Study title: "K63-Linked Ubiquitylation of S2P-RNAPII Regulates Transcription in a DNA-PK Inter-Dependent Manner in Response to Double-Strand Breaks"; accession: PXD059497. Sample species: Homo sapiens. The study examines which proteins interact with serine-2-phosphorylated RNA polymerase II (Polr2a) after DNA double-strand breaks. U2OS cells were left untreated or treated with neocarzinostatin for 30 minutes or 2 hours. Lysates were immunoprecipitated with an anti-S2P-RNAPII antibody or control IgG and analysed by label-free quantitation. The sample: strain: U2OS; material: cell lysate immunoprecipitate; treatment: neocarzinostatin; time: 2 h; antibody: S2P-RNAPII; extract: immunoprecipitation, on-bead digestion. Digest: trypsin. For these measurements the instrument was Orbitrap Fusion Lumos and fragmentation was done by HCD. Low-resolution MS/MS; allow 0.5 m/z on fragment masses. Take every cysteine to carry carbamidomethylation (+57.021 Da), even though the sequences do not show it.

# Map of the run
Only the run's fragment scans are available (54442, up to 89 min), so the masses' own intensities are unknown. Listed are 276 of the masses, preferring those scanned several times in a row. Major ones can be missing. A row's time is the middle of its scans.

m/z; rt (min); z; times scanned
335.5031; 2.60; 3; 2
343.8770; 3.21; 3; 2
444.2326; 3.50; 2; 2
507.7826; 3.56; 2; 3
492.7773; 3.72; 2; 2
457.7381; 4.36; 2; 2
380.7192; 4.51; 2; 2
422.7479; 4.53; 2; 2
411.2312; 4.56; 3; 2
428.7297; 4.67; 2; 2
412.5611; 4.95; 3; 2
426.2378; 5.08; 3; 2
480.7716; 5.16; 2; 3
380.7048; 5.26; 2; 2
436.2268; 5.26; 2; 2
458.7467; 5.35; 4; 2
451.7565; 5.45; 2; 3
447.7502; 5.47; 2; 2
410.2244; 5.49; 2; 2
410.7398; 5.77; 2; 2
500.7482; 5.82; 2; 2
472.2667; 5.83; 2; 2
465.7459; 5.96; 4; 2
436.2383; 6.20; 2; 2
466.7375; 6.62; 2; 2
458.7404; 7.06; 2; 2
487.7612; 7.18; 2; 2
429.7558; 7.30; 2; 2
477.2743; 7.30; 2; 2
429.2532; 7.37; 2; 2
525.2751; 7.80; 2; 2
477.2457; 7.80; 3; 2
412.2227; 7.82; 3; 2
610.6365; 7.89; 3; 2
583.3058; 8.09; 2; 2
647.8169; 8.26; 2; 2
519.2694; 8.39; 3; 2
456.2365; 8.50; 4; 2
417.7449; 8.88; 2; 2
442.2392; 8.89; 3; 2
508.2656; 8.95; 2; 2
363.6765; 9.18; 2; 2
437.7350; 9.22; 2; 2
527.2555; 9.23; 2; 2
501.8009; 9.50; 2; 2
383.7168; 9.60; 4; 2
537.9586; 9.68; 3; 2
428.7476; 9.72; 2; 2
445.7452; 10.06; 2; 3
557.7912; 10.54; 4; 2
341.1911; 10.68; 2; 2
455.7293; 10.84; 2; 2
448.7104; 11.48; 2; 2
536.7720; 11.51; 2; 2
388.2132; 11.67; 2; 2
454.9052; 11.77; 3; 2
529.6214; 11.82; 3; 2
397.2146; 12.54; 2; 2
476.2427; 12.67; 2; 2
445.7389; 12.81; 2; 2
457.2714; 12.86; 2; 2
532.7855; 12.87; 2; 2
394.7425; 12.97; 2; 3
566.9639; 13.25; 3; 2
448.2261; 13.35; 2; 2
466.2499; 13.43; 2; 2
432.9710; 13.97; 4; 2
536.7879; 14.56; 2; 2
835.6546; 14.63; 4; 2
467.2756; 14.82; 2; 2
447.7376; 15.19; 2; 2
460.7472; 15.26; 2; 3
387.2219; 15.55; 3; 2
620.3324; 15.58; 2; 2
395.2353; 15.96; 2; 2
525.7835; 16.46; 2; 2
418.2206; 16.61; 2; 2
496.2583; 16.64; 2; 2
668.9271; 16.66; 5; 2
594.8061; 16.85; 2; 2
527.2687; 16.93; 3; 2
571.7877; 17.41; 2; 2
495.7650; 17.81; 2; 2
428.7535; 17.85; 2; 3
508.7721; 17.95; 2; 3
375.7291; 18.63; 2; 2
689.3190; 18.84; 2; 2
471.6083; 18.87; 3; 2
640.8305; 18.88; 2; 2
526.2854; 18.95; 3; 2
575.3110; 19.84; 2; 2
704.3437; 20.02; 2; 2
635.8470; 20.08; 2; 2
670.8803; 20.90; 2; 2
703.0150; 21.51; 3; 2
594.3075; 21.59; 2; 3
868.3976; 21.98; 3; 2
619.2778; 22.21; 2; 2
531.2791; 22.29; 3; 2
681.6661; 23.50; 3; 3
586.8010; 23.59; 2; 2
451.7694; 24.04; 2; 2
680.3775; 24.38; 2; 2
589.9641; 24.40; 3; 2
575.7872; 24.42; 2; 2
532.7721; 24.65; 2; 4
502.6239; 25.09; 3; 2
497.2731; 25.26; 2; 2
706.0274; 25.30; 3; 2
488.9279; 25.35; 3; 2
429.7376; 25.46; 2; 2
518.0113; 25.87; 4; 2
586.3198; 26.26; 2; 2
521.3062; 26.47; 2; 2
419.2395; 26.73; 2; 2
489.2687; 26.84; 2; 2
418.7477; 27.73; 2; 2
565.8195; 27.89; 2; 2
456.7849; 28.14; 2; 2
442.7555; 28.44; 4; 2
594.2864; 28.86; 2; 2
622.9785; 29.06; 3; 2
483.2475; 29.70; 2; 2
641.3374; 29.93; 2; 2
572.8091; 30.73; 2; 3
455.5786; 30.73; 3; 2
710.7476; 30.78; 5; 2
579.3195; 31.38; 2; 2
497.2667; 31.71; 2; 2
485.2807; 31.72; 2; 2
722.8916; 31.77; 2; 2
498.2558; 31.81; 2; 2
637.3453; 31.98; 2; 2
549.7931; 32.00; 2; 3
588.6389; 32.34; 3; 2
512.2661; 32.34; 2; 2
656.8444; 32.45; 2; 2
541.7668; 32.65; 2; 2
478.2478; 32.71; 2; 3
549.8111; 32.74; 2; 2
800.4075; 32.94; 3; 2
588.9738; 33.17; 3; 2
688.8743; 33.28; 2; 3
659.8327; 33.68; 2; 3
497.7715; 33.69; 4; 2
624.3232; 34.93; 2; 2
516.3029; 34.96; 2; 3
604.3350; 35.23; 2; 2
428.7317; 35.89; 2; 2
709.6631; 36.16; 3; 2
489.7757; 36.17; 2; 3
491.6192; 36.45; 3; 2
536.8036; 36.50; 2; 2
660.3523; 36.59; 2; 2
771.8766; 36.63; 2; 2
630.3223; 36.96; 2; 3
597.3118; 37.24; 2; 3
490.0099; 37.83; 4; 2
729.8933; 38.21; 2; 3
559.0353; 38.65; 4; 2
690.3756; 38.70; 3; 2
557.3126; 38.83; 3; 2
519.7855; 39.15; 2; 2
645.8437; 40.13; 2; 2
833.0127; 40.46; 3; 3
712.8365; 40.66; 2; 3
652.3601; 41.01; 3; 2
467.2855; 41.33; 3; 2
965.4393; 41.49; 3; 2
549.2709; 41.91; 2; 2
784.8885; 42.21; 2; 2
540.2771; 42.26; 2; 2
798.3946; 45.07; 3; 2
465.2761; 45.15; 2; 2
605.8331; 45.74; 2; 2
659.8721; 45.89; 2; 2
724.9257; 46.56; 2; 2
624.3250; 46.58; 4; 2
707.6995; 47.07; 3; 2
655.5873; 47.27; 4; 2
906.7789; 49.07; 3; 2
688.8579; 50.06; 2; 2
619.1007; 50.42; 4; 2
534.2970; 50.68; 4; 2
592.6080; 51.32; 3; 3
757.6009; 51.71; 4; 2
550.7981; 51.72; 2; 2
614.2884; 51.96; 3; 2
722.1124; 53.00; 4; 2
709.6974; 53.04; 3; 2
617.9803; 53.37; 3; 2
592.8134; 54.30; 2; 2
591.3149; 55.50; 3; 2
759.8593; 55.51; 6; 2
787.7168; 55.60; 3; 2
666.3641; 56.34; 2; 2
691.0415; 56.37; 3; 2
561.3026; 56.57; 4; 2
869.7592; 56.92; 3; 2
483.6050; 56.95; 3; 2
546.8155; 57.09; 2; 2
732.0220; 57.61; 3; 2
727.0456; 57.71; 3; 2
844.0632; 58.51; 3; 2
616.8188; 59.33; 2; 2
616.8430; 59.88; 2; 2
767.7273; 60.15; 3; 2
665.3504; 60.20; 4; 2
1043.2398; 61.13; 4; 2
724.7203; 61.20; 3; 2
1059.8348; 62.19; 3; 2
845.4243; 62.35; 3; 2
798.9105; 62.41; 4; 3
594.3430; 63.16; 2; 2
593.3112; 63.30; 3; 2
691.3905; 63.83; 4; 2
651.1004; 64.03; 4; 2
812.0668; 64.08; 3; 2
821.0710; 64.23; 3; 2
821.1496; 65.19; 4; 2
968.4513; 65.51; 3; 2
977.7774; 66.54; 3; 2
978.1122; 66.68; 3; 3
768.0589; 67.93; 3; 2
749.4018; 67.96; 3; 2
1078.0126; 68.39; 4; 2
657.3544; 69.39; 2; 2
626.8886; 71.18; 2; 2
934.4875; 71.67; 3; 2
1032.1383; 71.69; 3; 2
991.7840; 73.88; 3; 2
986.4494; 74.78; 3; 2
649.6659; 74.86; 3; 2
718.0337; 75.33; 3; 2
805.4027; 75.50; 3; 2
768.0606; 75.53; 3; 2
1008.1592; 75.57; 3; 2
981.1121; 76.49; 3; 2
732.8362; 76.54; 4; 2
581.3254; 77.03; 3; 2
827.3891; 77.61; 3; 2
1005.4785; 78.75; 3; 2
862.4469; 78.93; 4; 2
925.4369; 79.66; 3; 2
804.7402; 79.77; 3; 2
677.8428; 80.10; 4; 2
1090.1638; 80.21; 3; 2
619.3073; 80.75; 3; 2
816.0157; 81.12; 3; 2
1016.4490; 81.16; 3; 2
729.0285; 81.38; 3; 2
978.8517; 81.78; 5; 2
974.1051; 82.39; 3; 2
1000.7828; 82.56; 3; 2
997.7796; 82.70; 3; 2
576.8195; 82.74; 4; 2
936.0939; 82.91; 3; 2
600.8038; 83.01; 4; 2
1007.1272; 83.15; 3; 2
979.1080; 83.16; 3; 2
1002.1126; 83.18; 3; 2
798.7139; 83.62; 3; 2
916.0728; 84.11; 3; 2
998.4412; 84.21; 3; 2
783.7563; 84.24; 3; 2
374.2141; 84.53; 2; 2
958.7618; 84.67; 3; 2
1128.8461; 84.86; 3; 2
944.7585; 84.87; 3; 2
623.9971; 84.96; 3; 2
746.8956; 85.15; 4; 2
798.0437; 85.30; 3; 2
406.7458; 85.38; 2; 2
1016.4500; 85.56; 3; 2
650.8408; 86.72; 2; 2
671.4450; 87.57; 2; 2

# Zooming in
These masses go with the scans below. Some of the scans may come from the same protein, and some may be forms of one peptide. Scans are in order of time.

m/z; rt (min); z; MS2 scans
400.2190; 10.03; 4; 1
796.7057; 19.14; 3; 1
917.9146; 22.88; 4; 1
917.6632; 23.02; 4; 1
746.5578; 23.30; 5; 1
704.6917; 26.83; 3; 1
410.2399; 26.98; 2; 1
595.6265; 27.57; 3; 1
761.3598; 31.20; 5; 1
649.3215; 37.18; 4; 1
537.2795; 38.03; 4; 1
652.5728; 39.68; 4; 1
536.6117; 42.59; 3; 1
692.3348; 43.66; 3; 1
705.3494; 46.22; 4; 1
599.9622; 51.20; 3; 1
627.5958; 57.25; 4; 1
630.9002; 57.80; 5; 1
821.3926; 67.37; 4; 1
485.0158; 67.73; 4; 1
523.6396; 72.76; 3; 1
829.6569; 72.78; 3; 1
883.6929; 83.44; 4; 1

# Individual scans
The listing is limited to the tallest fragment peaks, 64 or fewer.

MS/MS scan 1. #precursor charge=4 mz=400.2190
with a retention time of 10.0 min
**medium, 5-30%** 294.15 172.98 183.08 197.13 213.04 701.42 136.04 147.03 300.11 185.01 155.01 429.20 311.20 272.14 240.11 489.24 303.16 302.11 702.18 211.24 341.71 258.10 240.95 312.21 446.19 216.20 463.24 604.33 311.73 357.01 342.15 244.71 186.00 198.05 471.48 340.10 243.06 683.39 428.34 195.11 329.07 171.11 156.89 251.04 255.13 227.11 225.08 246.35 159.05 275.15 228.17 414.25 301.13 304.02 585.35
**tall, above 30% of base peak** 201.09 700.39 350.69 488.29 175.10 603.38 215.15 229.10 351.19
Fragment assignments: 175.10 is y1, 183.08 is b2-H2O, 201.09 is b2, 215.15 is b4++, 272.14 is a3 or y7+++, 300.11 is b3, 303.16 is y2, 350.69 is y6++, 414.25 is y3-NH3, 429.20 is b4, 488.29 is y4, 489.24 is y4 M+1, 603.38 is y5, 604.33 is y5 M+1, 683.39 is y6-NH3, 700.39 is y6, 701.42 is y6 M+1
Top candidate: AEVEQVELPDGKKR
P(correct): 0.99
Source protein: RNA-binding protein 28 (RBM28, Q9NW13)

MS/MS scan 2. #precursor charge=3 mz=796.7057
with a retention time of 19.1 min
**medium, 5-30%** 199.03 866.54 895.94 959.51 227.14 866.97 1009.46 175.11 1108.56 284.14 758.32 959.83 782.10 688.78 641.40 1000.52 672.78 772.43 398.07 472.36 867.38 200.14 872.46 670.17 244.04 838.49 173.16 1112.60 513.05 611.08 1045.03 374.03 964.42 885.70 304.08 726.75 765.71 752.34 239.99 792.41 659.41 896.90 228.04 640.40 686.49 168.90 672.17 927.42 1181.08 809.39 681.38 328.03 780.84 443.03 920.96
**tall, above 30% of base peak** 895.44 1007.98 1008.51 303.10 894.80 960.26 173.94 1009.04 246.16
Fragment assignments: 173.94 is b1, 175.11 is y1, 246.16 is y2, 303.10 is b2, 374.03 is b3, 472.36 is y4, 640.40 is y6, 659.41 is y13-H2O++, 752.34 is y15++, 780.84 is y16++, 809.39 is y17++, 866.54 is y19++, 895.44 is y20++, 959.83 is y21++, 964.42 is b11-H2O, 1108.56 is y11
Top candidate: [+42.0106]-MEAPEGGGGGPAARGPEGQPAPEAR
P(correct): 0.99
Source protein: Cyclin-Q (CCNQ, Q8N1B3)

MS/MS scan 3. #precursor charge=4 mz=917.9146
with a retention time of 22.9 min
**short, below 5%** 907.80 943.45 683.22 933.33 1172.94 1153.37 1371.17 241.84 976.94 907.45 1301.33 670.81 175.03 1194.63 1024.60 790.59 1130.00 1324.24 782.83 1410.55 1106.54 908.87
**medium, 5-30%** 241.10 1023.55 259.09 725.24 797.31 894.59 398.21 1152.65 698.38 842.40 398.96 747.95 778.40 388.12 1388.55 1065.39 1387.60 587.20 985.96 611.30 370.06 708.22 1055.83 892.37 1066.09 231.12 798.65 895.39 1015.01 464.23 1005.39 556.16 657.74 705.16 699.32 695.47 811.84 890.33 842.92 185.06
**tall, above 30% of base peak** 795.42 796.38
Fragment assignments: 175.03 is y1, 398.21 is y7++, 464.23 is y4, 611.30 is y5, 698.38 is y6, 699.32 is y6 M+1, 725.24 is b7, 778.40 is y7-NH3, 795.42 is y7, 796.38 is y7 M+1, 842.40 is b17++, 894.59 is y8, 976.94 is b20-H2O++, 985.96 is b20++, 1023.55 is y9, 1024.60 is y9 M+1, 1106.54 is y21-H2O++, 1152.65 is y10, 1387.60 is b27++
Top candidate: KQEGPGQPKEQGSSSSAEASGTEEEEEVPSFTMGR picked at isotope +1
P(correct): 0.85
Source protein: PRKR-interacting protein 1 (PRKRIP1, Q9H875)

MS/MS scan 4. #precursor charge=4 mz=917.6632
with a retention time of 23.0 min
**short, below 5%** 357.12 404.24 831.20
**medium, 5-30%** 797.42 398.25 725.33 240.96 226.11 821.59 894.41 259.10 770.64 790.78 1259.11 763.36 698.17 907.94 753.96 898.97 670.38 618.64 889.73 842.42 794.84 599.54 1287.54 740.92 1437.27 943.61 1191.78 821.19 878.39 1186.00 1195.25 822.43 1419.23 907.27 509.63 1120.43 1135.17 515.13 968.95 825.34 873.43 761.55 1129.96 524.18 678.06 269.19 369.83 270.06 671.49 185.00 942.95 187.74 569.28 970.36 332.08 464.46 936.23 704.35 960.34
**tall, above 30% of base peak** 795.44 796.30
Fragment assignments: 398.25 is y7++, 569.28 is a6, 698.17 is y6, 725.33 is b7, 763.36 is b15++, 770.64 is y13++, 795.44 is y7, 796.30 is y7 M+1, 842.42 is b17++, 894.41 is y8, 1437.27 is b28++
Top candidate: KQEGPGQPKEQGSSSSAEASGTEEEEEVPSFTMGR
P(correct): 0.90
Source protein: PRKR-interacting protein 1 (PRKRIP1, Q9H875)

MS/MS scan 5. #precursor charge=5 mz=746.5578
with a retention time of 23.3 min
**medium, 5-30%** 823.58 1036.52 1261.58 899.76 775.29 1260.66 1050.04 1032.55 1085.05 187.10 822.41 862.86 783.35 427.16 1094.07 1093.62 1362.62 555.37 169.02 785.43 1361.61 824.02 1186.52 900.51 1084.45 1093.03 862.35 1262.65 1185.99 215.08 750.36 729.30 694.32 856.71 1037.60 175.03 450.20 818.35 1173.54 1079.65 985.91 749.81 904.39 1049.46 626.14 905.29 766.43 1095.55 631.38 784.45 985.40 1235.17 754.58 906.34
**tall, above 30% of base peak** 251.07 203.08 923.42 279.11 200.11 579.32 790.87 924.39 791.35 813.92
Fragment assignments: 175.03 is y1, 251.07 is a2, 279.11 is b2, 450.20 is y3, 579.32 is y4, 694.32 is y5, 729.30 is y18+++, 775.29 is b7, 790.87 is y20+++, 822.41 is y6, 824.02 is y21+++ or b22+++, 862.35 is y22+++, 904.39 is b8, 923.42 is y7, 924.39 is y7 M+1, 1032.55 is b9, 1036.52 is y8, 1037.60 is y8 M+1, 1049.46 is y17++, 1093.03 is y18++, 1173.54 is y9, 1235.17 is y21++ or b22++, 1260.66 is y10 or b11, 1361.61 is y11
Top candidate: FMAKPAEEQLDVGQSKDENIHTSHITQDEFQR
P(correct): 0.99
Source protein: Centromere protein C (CENPC, Q03188)

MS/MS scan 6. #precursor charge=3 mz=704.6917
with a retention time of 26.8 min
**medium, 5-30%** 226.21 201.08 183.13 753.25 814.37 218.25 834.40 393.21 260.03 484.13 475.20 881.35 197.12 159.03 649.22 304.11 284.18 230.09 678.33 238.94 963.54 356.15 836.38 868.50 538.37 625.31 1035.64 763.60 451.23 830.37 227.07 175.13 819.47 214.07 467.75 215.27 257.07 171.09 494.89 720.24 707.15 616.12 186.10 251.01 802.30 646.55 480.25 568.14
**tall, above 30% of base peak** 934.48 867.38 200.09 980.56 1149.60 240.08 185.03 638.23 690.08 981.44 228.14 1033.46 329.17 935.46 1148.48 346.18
Fragment assignments: 200.09 is a2 or y2-H2O, 218.25 is y2, 228.14 is b2, 329.17 is b6++ or y3-NH3, 346.18 is y3, 356.15 is b3, 467.75 is b8++, 475.20 is y4, 484.13 is b4, 638.23 is y5, 753.25 is y6, 802.30 is b7-NH3, 819.47 is b7 or b14++, 867.38 is y7, 868.50 is y7 M+1, 934.48 is b8, 935.46 is b8 M+1, 963.54 is y8-NH3, 980.56 is y8, 981.44 is y8 M+1, 1033.46 is b9
Top candidate: NIQKGDYDVVINDYEKAK
P(correct): 0.99
Source protein: Exocyst complex component 2 (EXOC2, Q96KP1)

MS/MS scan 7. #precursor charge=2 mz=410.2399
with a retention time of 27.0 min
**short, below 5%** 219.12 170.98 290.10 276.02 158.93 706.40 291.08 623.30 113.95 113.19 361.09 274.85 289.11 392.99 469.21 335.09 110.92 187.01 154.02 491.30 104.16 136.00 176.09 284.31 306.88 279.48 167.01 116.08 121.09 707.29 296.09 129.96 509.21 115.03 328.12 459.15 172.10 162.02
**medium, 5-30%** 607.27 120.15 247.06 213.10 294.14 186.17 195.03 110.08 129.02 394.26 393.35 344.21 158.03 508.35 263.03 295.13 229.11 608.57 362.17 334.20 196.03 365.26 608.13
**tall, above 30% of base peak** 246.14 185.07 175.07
Fragment assignments: 120.15 is imm F, 158.03 is y1-NH3, 175.07 is y1, 185.07 is a2, 195.03 is b2-H2O, 213.10 is b2, 229.11 is y2-NH3, 246.14 is y2, 294.14 is b3-H2O, 344.21 is y3-NH3, 361.09 is y3, 607.27 is y5, 608.13 is y5 M+1, 706.40 is y6
Top candidate: LVVFDAR
P(correct): 0.99
Source protein: DNA-directed RNA polymerases I, II, and III subunit RPABC4 (POLR2K, P53803)

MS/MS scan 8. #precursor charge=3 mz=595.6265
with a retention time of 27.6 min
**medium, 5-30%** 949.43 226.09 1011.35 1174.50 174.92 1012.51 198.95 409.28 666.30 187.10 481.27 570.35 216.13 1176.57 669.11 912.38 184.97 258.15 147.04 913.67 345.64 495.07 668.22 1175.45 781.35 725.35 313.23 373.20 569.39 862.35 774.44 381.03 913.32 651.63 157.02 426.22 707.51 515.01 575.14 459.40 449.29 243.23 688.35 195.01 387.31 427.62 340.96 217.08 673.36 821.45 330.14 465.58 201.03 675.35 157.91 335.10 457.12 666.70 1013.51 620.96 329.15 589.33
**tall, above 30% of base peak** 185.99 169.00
Fragment assignments: 157.02 is y1-H2O, 169.00 is b2-NH3, 174.92 is y1, 185.99 is b2, 409.28 is y3, 666.30 is y5, 774.44 is b7, 781.35 is y6, 912.38 is y7, 913.32 is y7 M+1, 1011.35 is y8, 1174.50 is y9, 1175.45 is y9 M+1
Top candidate: GQIPSKYVMDQEFSR
P(correct): 0.99
Source protein: Disks large homolog 5 (DLG5, Q8TDM6)

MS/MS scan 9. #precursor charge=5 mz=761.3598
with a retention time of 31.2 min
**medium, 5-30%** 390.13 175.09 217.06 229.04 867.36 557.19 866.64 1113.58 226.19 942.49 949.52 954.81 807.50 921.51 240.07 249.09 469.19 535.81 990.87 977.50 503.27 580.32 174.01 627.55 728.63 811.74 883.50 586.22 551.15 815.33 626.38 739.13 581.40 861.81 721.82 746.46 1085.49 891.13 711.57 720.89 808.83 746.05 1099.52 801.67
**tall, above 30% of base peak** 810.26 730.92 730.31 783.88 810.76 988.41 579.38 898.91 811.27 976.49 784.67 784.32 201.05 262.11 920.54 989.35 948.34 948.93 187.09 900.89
Fragment assignments: 174.01 is b1, 175.09 is y1, 262.11 is y2, 390.13 is b3 or y3, 503.27 is y4, 730.31 is y12++, 746.46 is y6, 783.88 is b13++, 948.34 is y15++, 976.49 is y8, 977.50 is y8 M+1, 988.41 is b8, 989.35 is b8 M+1, 1085.49 is b9, 1113.58 is y9
Top candidate: [+42.0106]-MDTQKDVQPPKQQPMIYICGECHTENEIKSR
P(correct): 0.99
Source protein: DNA-directed RNA polymerases I, II, and III subunit RPABC4 (POLR2K, P53803)

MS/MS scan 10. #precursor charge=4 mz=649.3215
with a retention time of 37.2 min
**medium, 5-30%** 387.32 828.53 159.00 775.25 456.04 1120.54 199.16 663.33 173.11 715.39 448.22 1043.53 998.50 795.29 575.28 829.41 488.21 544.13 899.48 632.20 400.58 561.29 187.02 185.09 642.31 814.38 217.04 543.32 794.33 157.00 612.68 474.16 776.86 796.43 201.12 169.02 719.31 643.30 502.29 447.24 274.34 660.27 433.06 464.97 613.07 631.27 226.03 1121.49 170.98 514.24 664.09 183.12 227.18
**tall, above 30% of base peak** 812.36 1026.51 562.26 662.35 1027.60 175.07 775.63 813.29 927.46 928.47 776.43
Fragment assignments: 159.00 is imm W, 175.07 is y1, 448.22 is y4, 562.26 is y5, 612.68 is y11++, 631.27 is y6-H2O, 642.31 is b5, 794.33 is y7-H2O or b13++, 812.36 is y7, 813.29 is y7 M+1, 927.46 is b7, 998.50 is a8, 1026.51 is b8, 1027.60 is b8 M+1
Top candidate: RPSDWWVVKSEESPVYSNSSVR
P(correct): 0.99
Source protein: Centromere protein C (CENPC, Q03188)

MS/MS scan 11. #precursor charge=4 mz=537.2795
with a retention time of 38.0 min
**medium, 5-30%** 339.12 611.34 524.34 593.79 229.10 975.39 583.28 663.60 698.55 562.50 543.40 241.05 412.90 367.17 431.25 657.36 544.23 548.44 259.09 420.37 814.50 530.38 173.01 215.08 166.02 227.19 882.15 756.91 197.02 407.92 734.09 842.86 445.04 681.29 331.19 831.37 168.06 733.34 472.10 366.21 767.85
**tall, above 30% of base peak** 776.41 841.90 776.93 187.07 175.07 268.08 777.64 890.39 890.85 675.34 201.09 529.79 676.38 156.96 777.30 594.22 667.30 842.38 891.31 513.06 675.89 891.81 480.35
Fragment assignments: 175.07 is y1, 197.02 is b2, 331.19 is y2, 367.17 is b4, 480.35 is y7++, 529.79 is y8++, 594.22 is b11++ or y14+++, 611.34 is y9++, 675.34 is y10++, 733.34 is y11++, 776.41 is y12++, 814.50 is y6-NH3, 831.37 is y6, 841.90 is y13++, 890.39 is y14++, 975.39 is y16++
Top candidate: VPGLPMSDQYVKLEEERR
P(correct): 0.99
Source protein: AP-3 complex subunit delta-1 (AP3D1, O14617)

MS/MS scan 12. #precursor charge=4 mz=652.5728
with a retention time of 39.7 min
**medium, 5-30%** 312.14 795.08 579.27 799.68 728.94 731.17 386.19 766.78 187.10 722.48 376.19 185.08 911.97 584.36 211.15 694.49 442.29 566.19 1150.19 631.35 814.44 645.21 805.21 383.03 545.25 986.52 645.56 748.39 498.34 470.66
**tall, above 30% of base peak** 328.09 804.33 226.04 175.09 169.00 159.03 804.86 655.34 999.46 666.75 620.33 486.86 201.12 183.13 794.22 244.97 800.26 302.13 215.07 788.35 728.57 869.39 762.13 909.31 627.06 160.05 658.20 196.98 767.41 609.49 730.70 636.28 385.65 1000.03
Fragment assignments: 175.09 is y1, 183.13 is a2, 211.15 is b2, 442.29 is y3-NH3, 655.34 is y5, 666.75 is y11++ or y16+++, 728.57 is y18+++, 730.70 is y12++, 766.78 is y19+++, 804.33 is y13++, 999.46 is y16++
Top candidate: LPVDSVFNKFEDEDSDDVPRKR
P(correct): 0.99
Source protein: RNA-binding protein 25 (RBM25, P49756)

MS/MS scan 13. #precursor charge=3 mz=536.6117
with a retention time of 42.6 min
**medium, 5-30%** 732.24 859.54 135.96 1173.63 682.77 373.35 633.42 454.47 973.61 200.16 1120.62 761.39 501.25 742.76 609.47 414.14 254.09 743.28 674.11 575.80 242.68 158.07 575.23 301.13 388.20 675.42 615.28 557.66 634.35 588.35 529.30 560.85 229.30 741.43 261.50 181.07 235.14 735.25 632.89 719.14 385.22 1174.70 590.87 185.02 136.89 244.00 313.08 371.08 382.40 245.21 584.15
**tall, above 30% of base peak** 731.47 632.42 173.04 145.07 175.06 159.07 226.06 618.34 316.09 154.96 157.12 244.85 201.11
Fragment assignments: 145.07 is a2, 157.12 is y1-H2O, 173.04 is b2, 175.06 is y1, 226.06 is b3-H2O, 244.85 is b5++, 373.35 is y3, 501.25 is y4, 560.85 is y9++, 609.47 is b11-H2O++ or y10-H2O++, 618.34 is y10++ or b11++, 632.42 is y5, 682.77 is y11++, 731.47 is y6, 859.54 is y7, 973.61 is y8, 1120.62 is y9
Top candidate: ATAEDFNKVMQVVR
P(correct): 0.99
Source protein: Engulfment and cell motility protein 2 (ELMO2, Q96JJ3)

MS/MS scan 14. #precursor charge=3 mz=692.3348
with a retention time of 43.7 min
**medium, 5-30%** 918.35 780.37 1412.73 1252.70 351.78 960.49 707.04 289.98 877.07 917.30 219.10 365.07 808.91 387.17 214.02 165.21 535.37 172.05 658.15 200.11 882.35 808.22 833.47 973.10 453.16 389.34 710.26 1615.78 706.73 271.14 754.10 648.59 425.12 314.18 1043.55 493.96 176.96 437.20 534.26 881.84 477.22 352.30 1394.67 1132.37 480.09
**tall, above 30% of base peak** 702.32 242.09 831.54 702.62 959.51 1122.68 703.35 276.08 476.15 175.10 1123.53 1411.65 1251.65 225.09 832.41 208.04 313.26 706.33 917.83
Fragment assignments: 175.10 is y1, 214.02 is a2, 225.09 is b2-NH3, 242.09 is b2, 271.14 is y2-NH3, 313.26 is b3, 351.78 is y6++, 389.34 is y3, 476.15 is y4, 480.09 is y8++, 702.32 is y6, 706.33 is y11++, 808.22 is y13++, 831.54 is y7, 832.41 is y7 M+1, 882.35 is y14++, 917.83 is y15++, 959.51 is y8, 960.49 is y8 M+1, 1122.68 is y9, 1123.53 is y9 M+1, 1251.65 is y10, 1252.70 is y10 M+1, 1394.67 is y11-NH3, 1411.65 is y11, 1412.73 is y11 M+1, 1615.78 is y13
Top candidate: LQAFGFCEYKEPESTLR
P(correct): 0.99
Source protein: RNA-binding protein 25 (RBM25, P49756)

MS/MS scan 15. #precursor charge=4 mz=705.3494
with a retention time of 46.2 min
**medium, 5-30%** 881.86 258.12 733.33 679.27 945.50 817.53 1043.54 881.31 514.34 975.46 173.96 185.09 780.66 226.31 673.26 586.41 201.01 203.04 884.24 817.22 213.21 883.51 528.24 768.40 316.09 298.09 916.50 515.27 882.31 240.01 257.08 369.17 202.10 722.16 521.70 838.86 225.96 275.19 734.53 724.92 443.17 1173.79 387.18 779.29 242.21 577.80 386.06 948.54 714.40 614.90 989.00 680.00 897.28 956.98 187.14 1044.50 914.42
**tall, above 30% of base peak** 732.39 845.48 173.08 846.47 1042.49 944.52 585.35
Fragment assignments: 242.21 is a2, 258.12 is y2-NH3 or b4++, 275.19 is y2, 514.34 is b4, 585.35 is b5, 586.41 is b5 M+1, 679.27 is y12++, 714.40 is b6-H2O, 732.39 is b6, 733.33 is b6 M+1, 780.66 is y14++, 817.53 is y7 or a7, 845.48 is b7, 881.31 is y16++, 916.50 is a8, 944.52 is b8, 945.50 is y8, 1042.49 is y9, 1043.54 is y9 M+1
Top candidate: RLEDAFIVISDSDGEEPKEENGLQK
P(correct): 0.99
Source protein: BRCA1-A complex subunit RAP80 (UIMC1, Q96RL1)

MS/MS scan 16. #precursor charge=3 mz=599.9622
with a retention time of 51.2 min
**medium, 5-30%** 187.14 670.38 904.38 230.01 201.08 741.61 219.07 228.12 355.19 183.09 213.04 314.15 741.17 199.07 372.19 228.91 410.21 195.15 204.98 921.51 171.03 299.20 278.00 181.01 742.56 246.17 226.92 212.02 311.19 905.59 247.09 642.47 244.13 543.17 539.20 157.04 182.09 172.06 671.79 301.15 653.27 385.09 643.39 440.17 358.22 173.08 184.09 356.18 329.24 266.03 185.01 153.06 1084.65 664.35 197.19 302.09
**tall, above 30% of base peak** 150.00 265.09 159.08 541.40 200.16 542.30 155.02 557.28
Fragment assignments: 150.00 is y1, 159.08 is imm W, 183.09 is b2-NH3, 200.16 is b2, 265.09 is y2, 299.20 is b3, 410.21 is b4-H2O, 557.28 is b5, 653.27 is b11++ or b6-NH3, 670.38 is b6, 904.38 is b8
Top candidate: KAVEELAYKWSVEDM
P(correct): 0.99
Source protein: BUD13 homolog (BUD13, Q9BRD0)

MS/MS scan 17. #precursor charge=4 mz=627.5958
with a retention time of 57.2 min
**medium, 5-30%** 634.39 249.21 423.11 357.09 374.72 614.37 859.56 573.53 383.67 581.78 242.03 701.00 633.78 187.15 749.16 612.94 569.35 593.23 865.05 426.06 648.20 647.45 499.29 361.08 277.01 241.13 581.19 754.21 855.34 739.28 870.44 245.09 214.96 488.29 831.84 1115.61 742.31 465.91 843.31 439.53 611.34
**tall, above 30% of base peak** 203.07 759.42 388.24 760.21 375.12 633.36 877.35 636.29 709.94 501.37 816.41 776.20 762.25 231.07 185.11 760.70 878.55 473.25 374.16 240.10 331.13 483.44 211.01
Fragment assignments: 203.07 is a2, 231.07 is b2, 331.13 is y3, 375.12 is b6++, 388.24 is y4, 488.29 is b4, 501.37 is y5, 581.78 is y10++, 614.37 is y6, 701.00 is y12-H2O++, 709.94 is y12++, 742.31 is y7, 759.42 is y13++, 816.41 is y14++, 870.44 is y8, 877.35 is b7
Top candidate: TETRFNQLVEQYKQKLLGPSK
P(correct): 0.99
Source protein: RNA-binding protein 28 (RBM28, Q9NW13)

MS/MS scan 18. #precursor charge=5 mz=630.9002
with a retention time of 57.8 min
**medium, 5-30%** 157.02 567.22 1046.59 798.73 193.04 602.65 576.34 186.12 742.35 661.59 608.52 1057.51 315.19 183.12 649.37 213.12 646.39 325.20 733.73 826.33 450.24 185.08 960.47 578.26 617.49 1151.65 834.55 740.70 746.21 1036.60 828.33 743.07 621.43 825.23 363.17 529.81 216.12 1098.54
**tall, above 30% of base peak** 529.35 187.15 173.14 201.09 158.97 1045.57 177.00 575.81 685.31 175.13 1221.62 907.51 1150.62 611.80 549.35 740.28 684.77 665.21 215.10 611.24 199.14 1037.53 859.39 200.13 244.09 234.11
Fragment assignments: 157.02 is y1-H2O, 175.13 is y1, 193.04 is a2, 325.20 is y5++, 450.24 is y3, 549.35 is b10++, 575.81 is y9++, 578.26 is y4 or a5, 649.37 is y5, 743.07 is b13++, 798.73 is y13++, 907.51 is y7, 1036.60 is y8, 1150.62 is y9, 1151.65 is y9 M+1, 1221.62 is y10
Top candidate: GYFHTFAGDTCQVALNFANEEEAKKFR
P(correct): 0.99
Source protein: Actin nucleation-promoting factor WASL (WASL, O00401)

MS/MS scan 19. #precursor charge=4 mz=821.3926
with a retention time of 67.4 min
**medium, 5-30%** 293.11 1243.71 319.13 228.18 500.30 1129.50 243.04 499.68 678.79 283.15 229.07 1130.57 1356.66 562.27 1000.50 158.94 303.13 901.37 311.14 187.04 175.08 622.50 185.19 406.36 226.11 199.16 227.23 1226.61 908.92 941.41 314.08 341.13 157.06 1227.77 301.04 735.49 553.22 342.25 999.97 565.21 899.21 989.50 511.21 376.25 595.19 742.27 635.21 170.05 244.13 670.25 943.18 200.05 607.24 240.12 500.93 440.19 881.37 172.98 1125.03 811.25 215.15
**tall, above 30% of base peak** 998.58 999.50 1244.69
Fragment assignments: none made
Top candidate: not identified

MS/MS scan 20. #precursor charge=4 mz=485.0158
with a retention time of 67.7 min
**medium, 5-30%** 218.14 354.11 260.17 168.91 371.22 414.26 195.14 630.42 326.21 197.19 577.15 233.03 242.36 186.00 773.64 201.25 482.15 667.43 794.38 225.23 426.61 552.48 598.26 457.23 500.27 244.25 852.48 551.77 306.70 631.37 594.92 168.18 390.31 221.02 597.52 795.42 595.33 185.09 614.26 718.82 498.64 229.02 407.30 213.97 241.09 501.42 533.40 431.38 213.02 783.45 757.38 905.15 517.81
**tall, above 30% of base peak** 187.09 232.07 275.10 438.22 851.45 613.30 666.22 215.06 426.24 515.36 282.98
Fragment assignments: 218.14 is y2, 232.07 is a2, 260.17 is b2, 275.10 is y3, 426.24 is y8++, 438.22 is y4, 613.30 is b5-NH3, 614.26 is b5-NH3 M+1, 630.42 is b5, 666.22 is y6, 718.82 is y13++, 794.38 is y7, 851.45 is y8, 852.48 is y8 M+1
Top candidate: CVLKELETLGKDLYGAK
P(correct): 0.99
Source protein: rRNA-processing protein UTP23 homolog (UTP23, Q9BRU9)

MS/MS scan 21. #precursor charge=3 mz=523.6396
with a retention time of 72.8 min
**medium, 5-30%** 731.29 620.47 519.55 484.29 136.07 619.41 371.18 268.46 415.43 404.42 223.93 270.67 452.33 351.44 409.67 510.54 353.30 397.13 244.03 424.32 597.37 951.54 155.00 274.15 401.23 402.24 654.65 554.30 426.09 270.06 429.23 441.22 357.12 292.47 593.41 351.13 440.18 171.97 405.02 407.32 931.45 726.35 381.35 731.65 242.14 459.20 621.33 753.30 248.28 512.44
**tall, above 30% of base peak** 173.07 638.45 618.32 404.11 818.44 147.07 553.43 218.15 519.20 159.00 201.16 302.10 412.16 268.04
Fragment assignments: 147.07 is y1, 159.00 is imm W, 218.15 is y2, 242.14 is b2, 353.30 is b3-H2O, 371.18 is b3, 404.11 is y3, 409.67 is y7++, 519.20 is y4, 618.32 is y5, 619.41 is y5 M+1, 620.47 is b6-H2O, 621.33 is b6-H2O M+1, 638.45 is b6, 731.29 is y6, 818.44 is y7, 931.45 is y8, 951.54 is b9
Top candidate: LKEPGLLSLVDWAK
P(correct): 0.99
Source protein: Histone-lysine N-methyltransferase SETD1A (SETD1A, O15047)

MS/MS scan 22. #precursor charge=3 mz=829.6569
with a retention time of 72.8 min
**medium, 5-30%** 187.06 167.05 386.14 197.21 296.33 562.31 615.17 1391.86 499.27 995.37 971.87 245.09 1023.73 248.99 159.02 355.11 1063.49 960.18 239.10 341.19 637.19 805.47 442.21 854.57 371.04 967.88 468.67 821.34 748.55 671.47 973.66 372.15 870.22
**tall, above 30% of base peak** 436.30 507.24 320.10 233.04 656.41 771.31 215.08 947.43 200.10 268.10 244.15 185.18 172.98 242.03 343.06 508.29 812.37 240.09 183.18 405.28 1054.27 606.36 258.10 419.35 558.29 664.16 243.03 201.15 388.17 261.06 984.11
Fragment assignments: 215.08 is a3, 371.04 is b4, 386.14 is b8++, 405.28 is y3, 558.29 is b11++, 771.31 is b8
Top candidate: ANGQNQASPCSSGDDM[+15.9949]EISDDDR picked at isotope +2
P(correct): 0.35
Source protein: Histone-lysine N-methyltransferase SETD1A (SETD1A, O15047), if the peptide is right

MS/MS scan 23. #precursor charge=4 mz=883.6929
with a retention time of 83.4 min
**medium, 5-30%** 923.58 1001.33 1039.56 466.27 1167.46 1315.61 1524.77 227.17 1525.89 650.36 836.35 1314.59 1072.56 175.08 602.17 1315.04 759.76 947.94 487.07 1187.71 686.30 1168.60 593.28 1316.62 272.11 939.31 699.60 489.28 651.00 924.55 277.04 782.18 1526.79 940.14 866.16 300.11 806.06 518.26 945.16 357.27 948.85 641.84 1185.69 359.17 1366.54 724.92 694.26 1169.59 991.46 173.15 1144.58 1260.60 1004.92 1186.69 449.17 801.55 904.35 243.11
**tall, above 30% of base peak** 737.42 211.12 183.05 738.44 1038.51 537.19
Fragment assignments: 175.08 is y1, 449.17 is y3-NH3, 466.27 is y3, 537.19 is y4, 593.28 is b12++, 650.36 is y5, 651.00 is b13++, 686.30 is b14++, 737.42 is y6, 738.44 is y6 M+1, 836.35 is y7, 904.35 is b18++, 923.58 is y8, 924.55 is y8 M+1, 947.94 is b19++, 1038.51 is y9, 1039.56 is y9 M+1, 1072.56 is b11, 1167.46 is y10, 1185.69 is b12, 1186.69 is b12 M+1, 1314.59 is y11, 1524.77 is y13, 1525.89 is y13 M+1
Top candidate: SGSKDGKDLLALDAFSSDSIPLFEDSVSLAYQR
P(correct): 0.99
Source protein: Disks large homolog 5 (DLG5, Q8TDM6)

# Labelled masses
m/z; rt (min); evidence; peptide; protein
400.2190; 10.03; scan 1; AEVEQVELPDGKKR; RBM28
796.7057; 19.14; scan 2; [+42.0106]-MEAPEGGGGGPAARGPEGQPAPEAR; CCNQ
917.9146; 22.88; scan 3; KQEGPGQPKEQGSSSSAEASGTEEEEEVPSFTMGR picked at isotope +1; PRKRIP1
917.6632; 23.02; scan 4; KQEGPGQPKEQGSSSSAEASGTEEEEEVPSFTMGR; PRKRIP1
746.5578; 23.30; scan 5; FMAKPAEEQLDVGQSKDENIHTSHITQDEFQR; CENPC
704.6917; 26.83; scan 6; NIQKGDYDVVINDYEKAK; EXOC2
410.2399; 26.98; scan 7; LVVFDAR; POLR2K
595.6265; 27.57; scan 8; GQIPSKYVMDQEFSR; DLG5
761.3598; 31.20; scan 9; [+42.0106]-MDTQKDVQPPKQQPMIYICGECHTENEIKSR; POLR2K
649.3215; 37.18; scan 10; RPSDWWVVKSEESPVYSNSSVR; CENPC
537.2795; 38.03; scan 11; VPGLPMSDQYVKLEEERR; AP3D1
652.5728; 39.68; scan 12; LPVDSVFNKFEDEDSDDVPRKR; RBM25
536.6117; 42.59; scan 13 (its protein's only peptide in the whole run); ATAEDFNKVMQVVR; ELMO2 (rests on one peptide)
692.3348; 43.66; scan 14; LQAFGFCEYKEPESTLR; RBM25
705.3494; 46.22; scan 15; RLEDAFIVISDSDGEEPKEENGLQK; UIMC1
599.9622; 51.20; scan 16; KAVEELAYKWSVEDM; BUD13
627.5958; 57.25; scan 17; TETRFNQLVEQYKQKLLGPSK; RBM28
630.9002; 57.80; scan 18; GYFHTFAGDTCQVALNFANEEEAKKFR; WASL
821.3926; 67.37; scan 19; not assigned; -
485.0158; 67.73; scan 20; CVLKELETLGKDLYGAK; UTP23
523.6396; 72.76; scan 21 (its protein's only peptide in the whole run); LKEPGLLSLVDWAK; SETD1A (rests on one peptide)
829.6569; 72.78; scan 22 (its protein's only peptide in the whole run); ANGQNQASPCSSGDDM[+15.9949]EISDDDR picked at isotope +2 (only a guess); SETD1A, if the peptide is right (rests on one peptide)
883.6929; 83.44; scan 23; SGSKDGKDLLALDAFSSDSIPLFEDSVSLAYQR; DLG5

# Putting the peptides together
- Scans 1 and 17: 2 peptides of RNA-binding protein 28 (RBM28, Q9NW13). These scans cover residues 654-667 and 726-746 of its 759 residues.
- Scans 5 and 10: 2 peptides of Centromere protein C (CENPC, Q03188). These scans cover residues 425-456 and 526-547 of its 943 residues.
- Scans 7 and 9: 2 peptides of DNA-directed RNA polymerases I, II, and III subunit RPABC4 (POLR2K, P53803). These scans cover residues 1-31 and 52-58 of its 58 residues.
- Scans 8 and 23: 2 peptides of Disks large homolog 5 (DLG5, Q8TDM6). These scans cover residues 1649-1663 and 1698-1730 of its 1919 residues.
- Scans 12 and 14: 2 peptides of RNA-binding protein 25 (RBM25, P49756). These scans cover residues 126-142 and 689-710 of its 843 residues.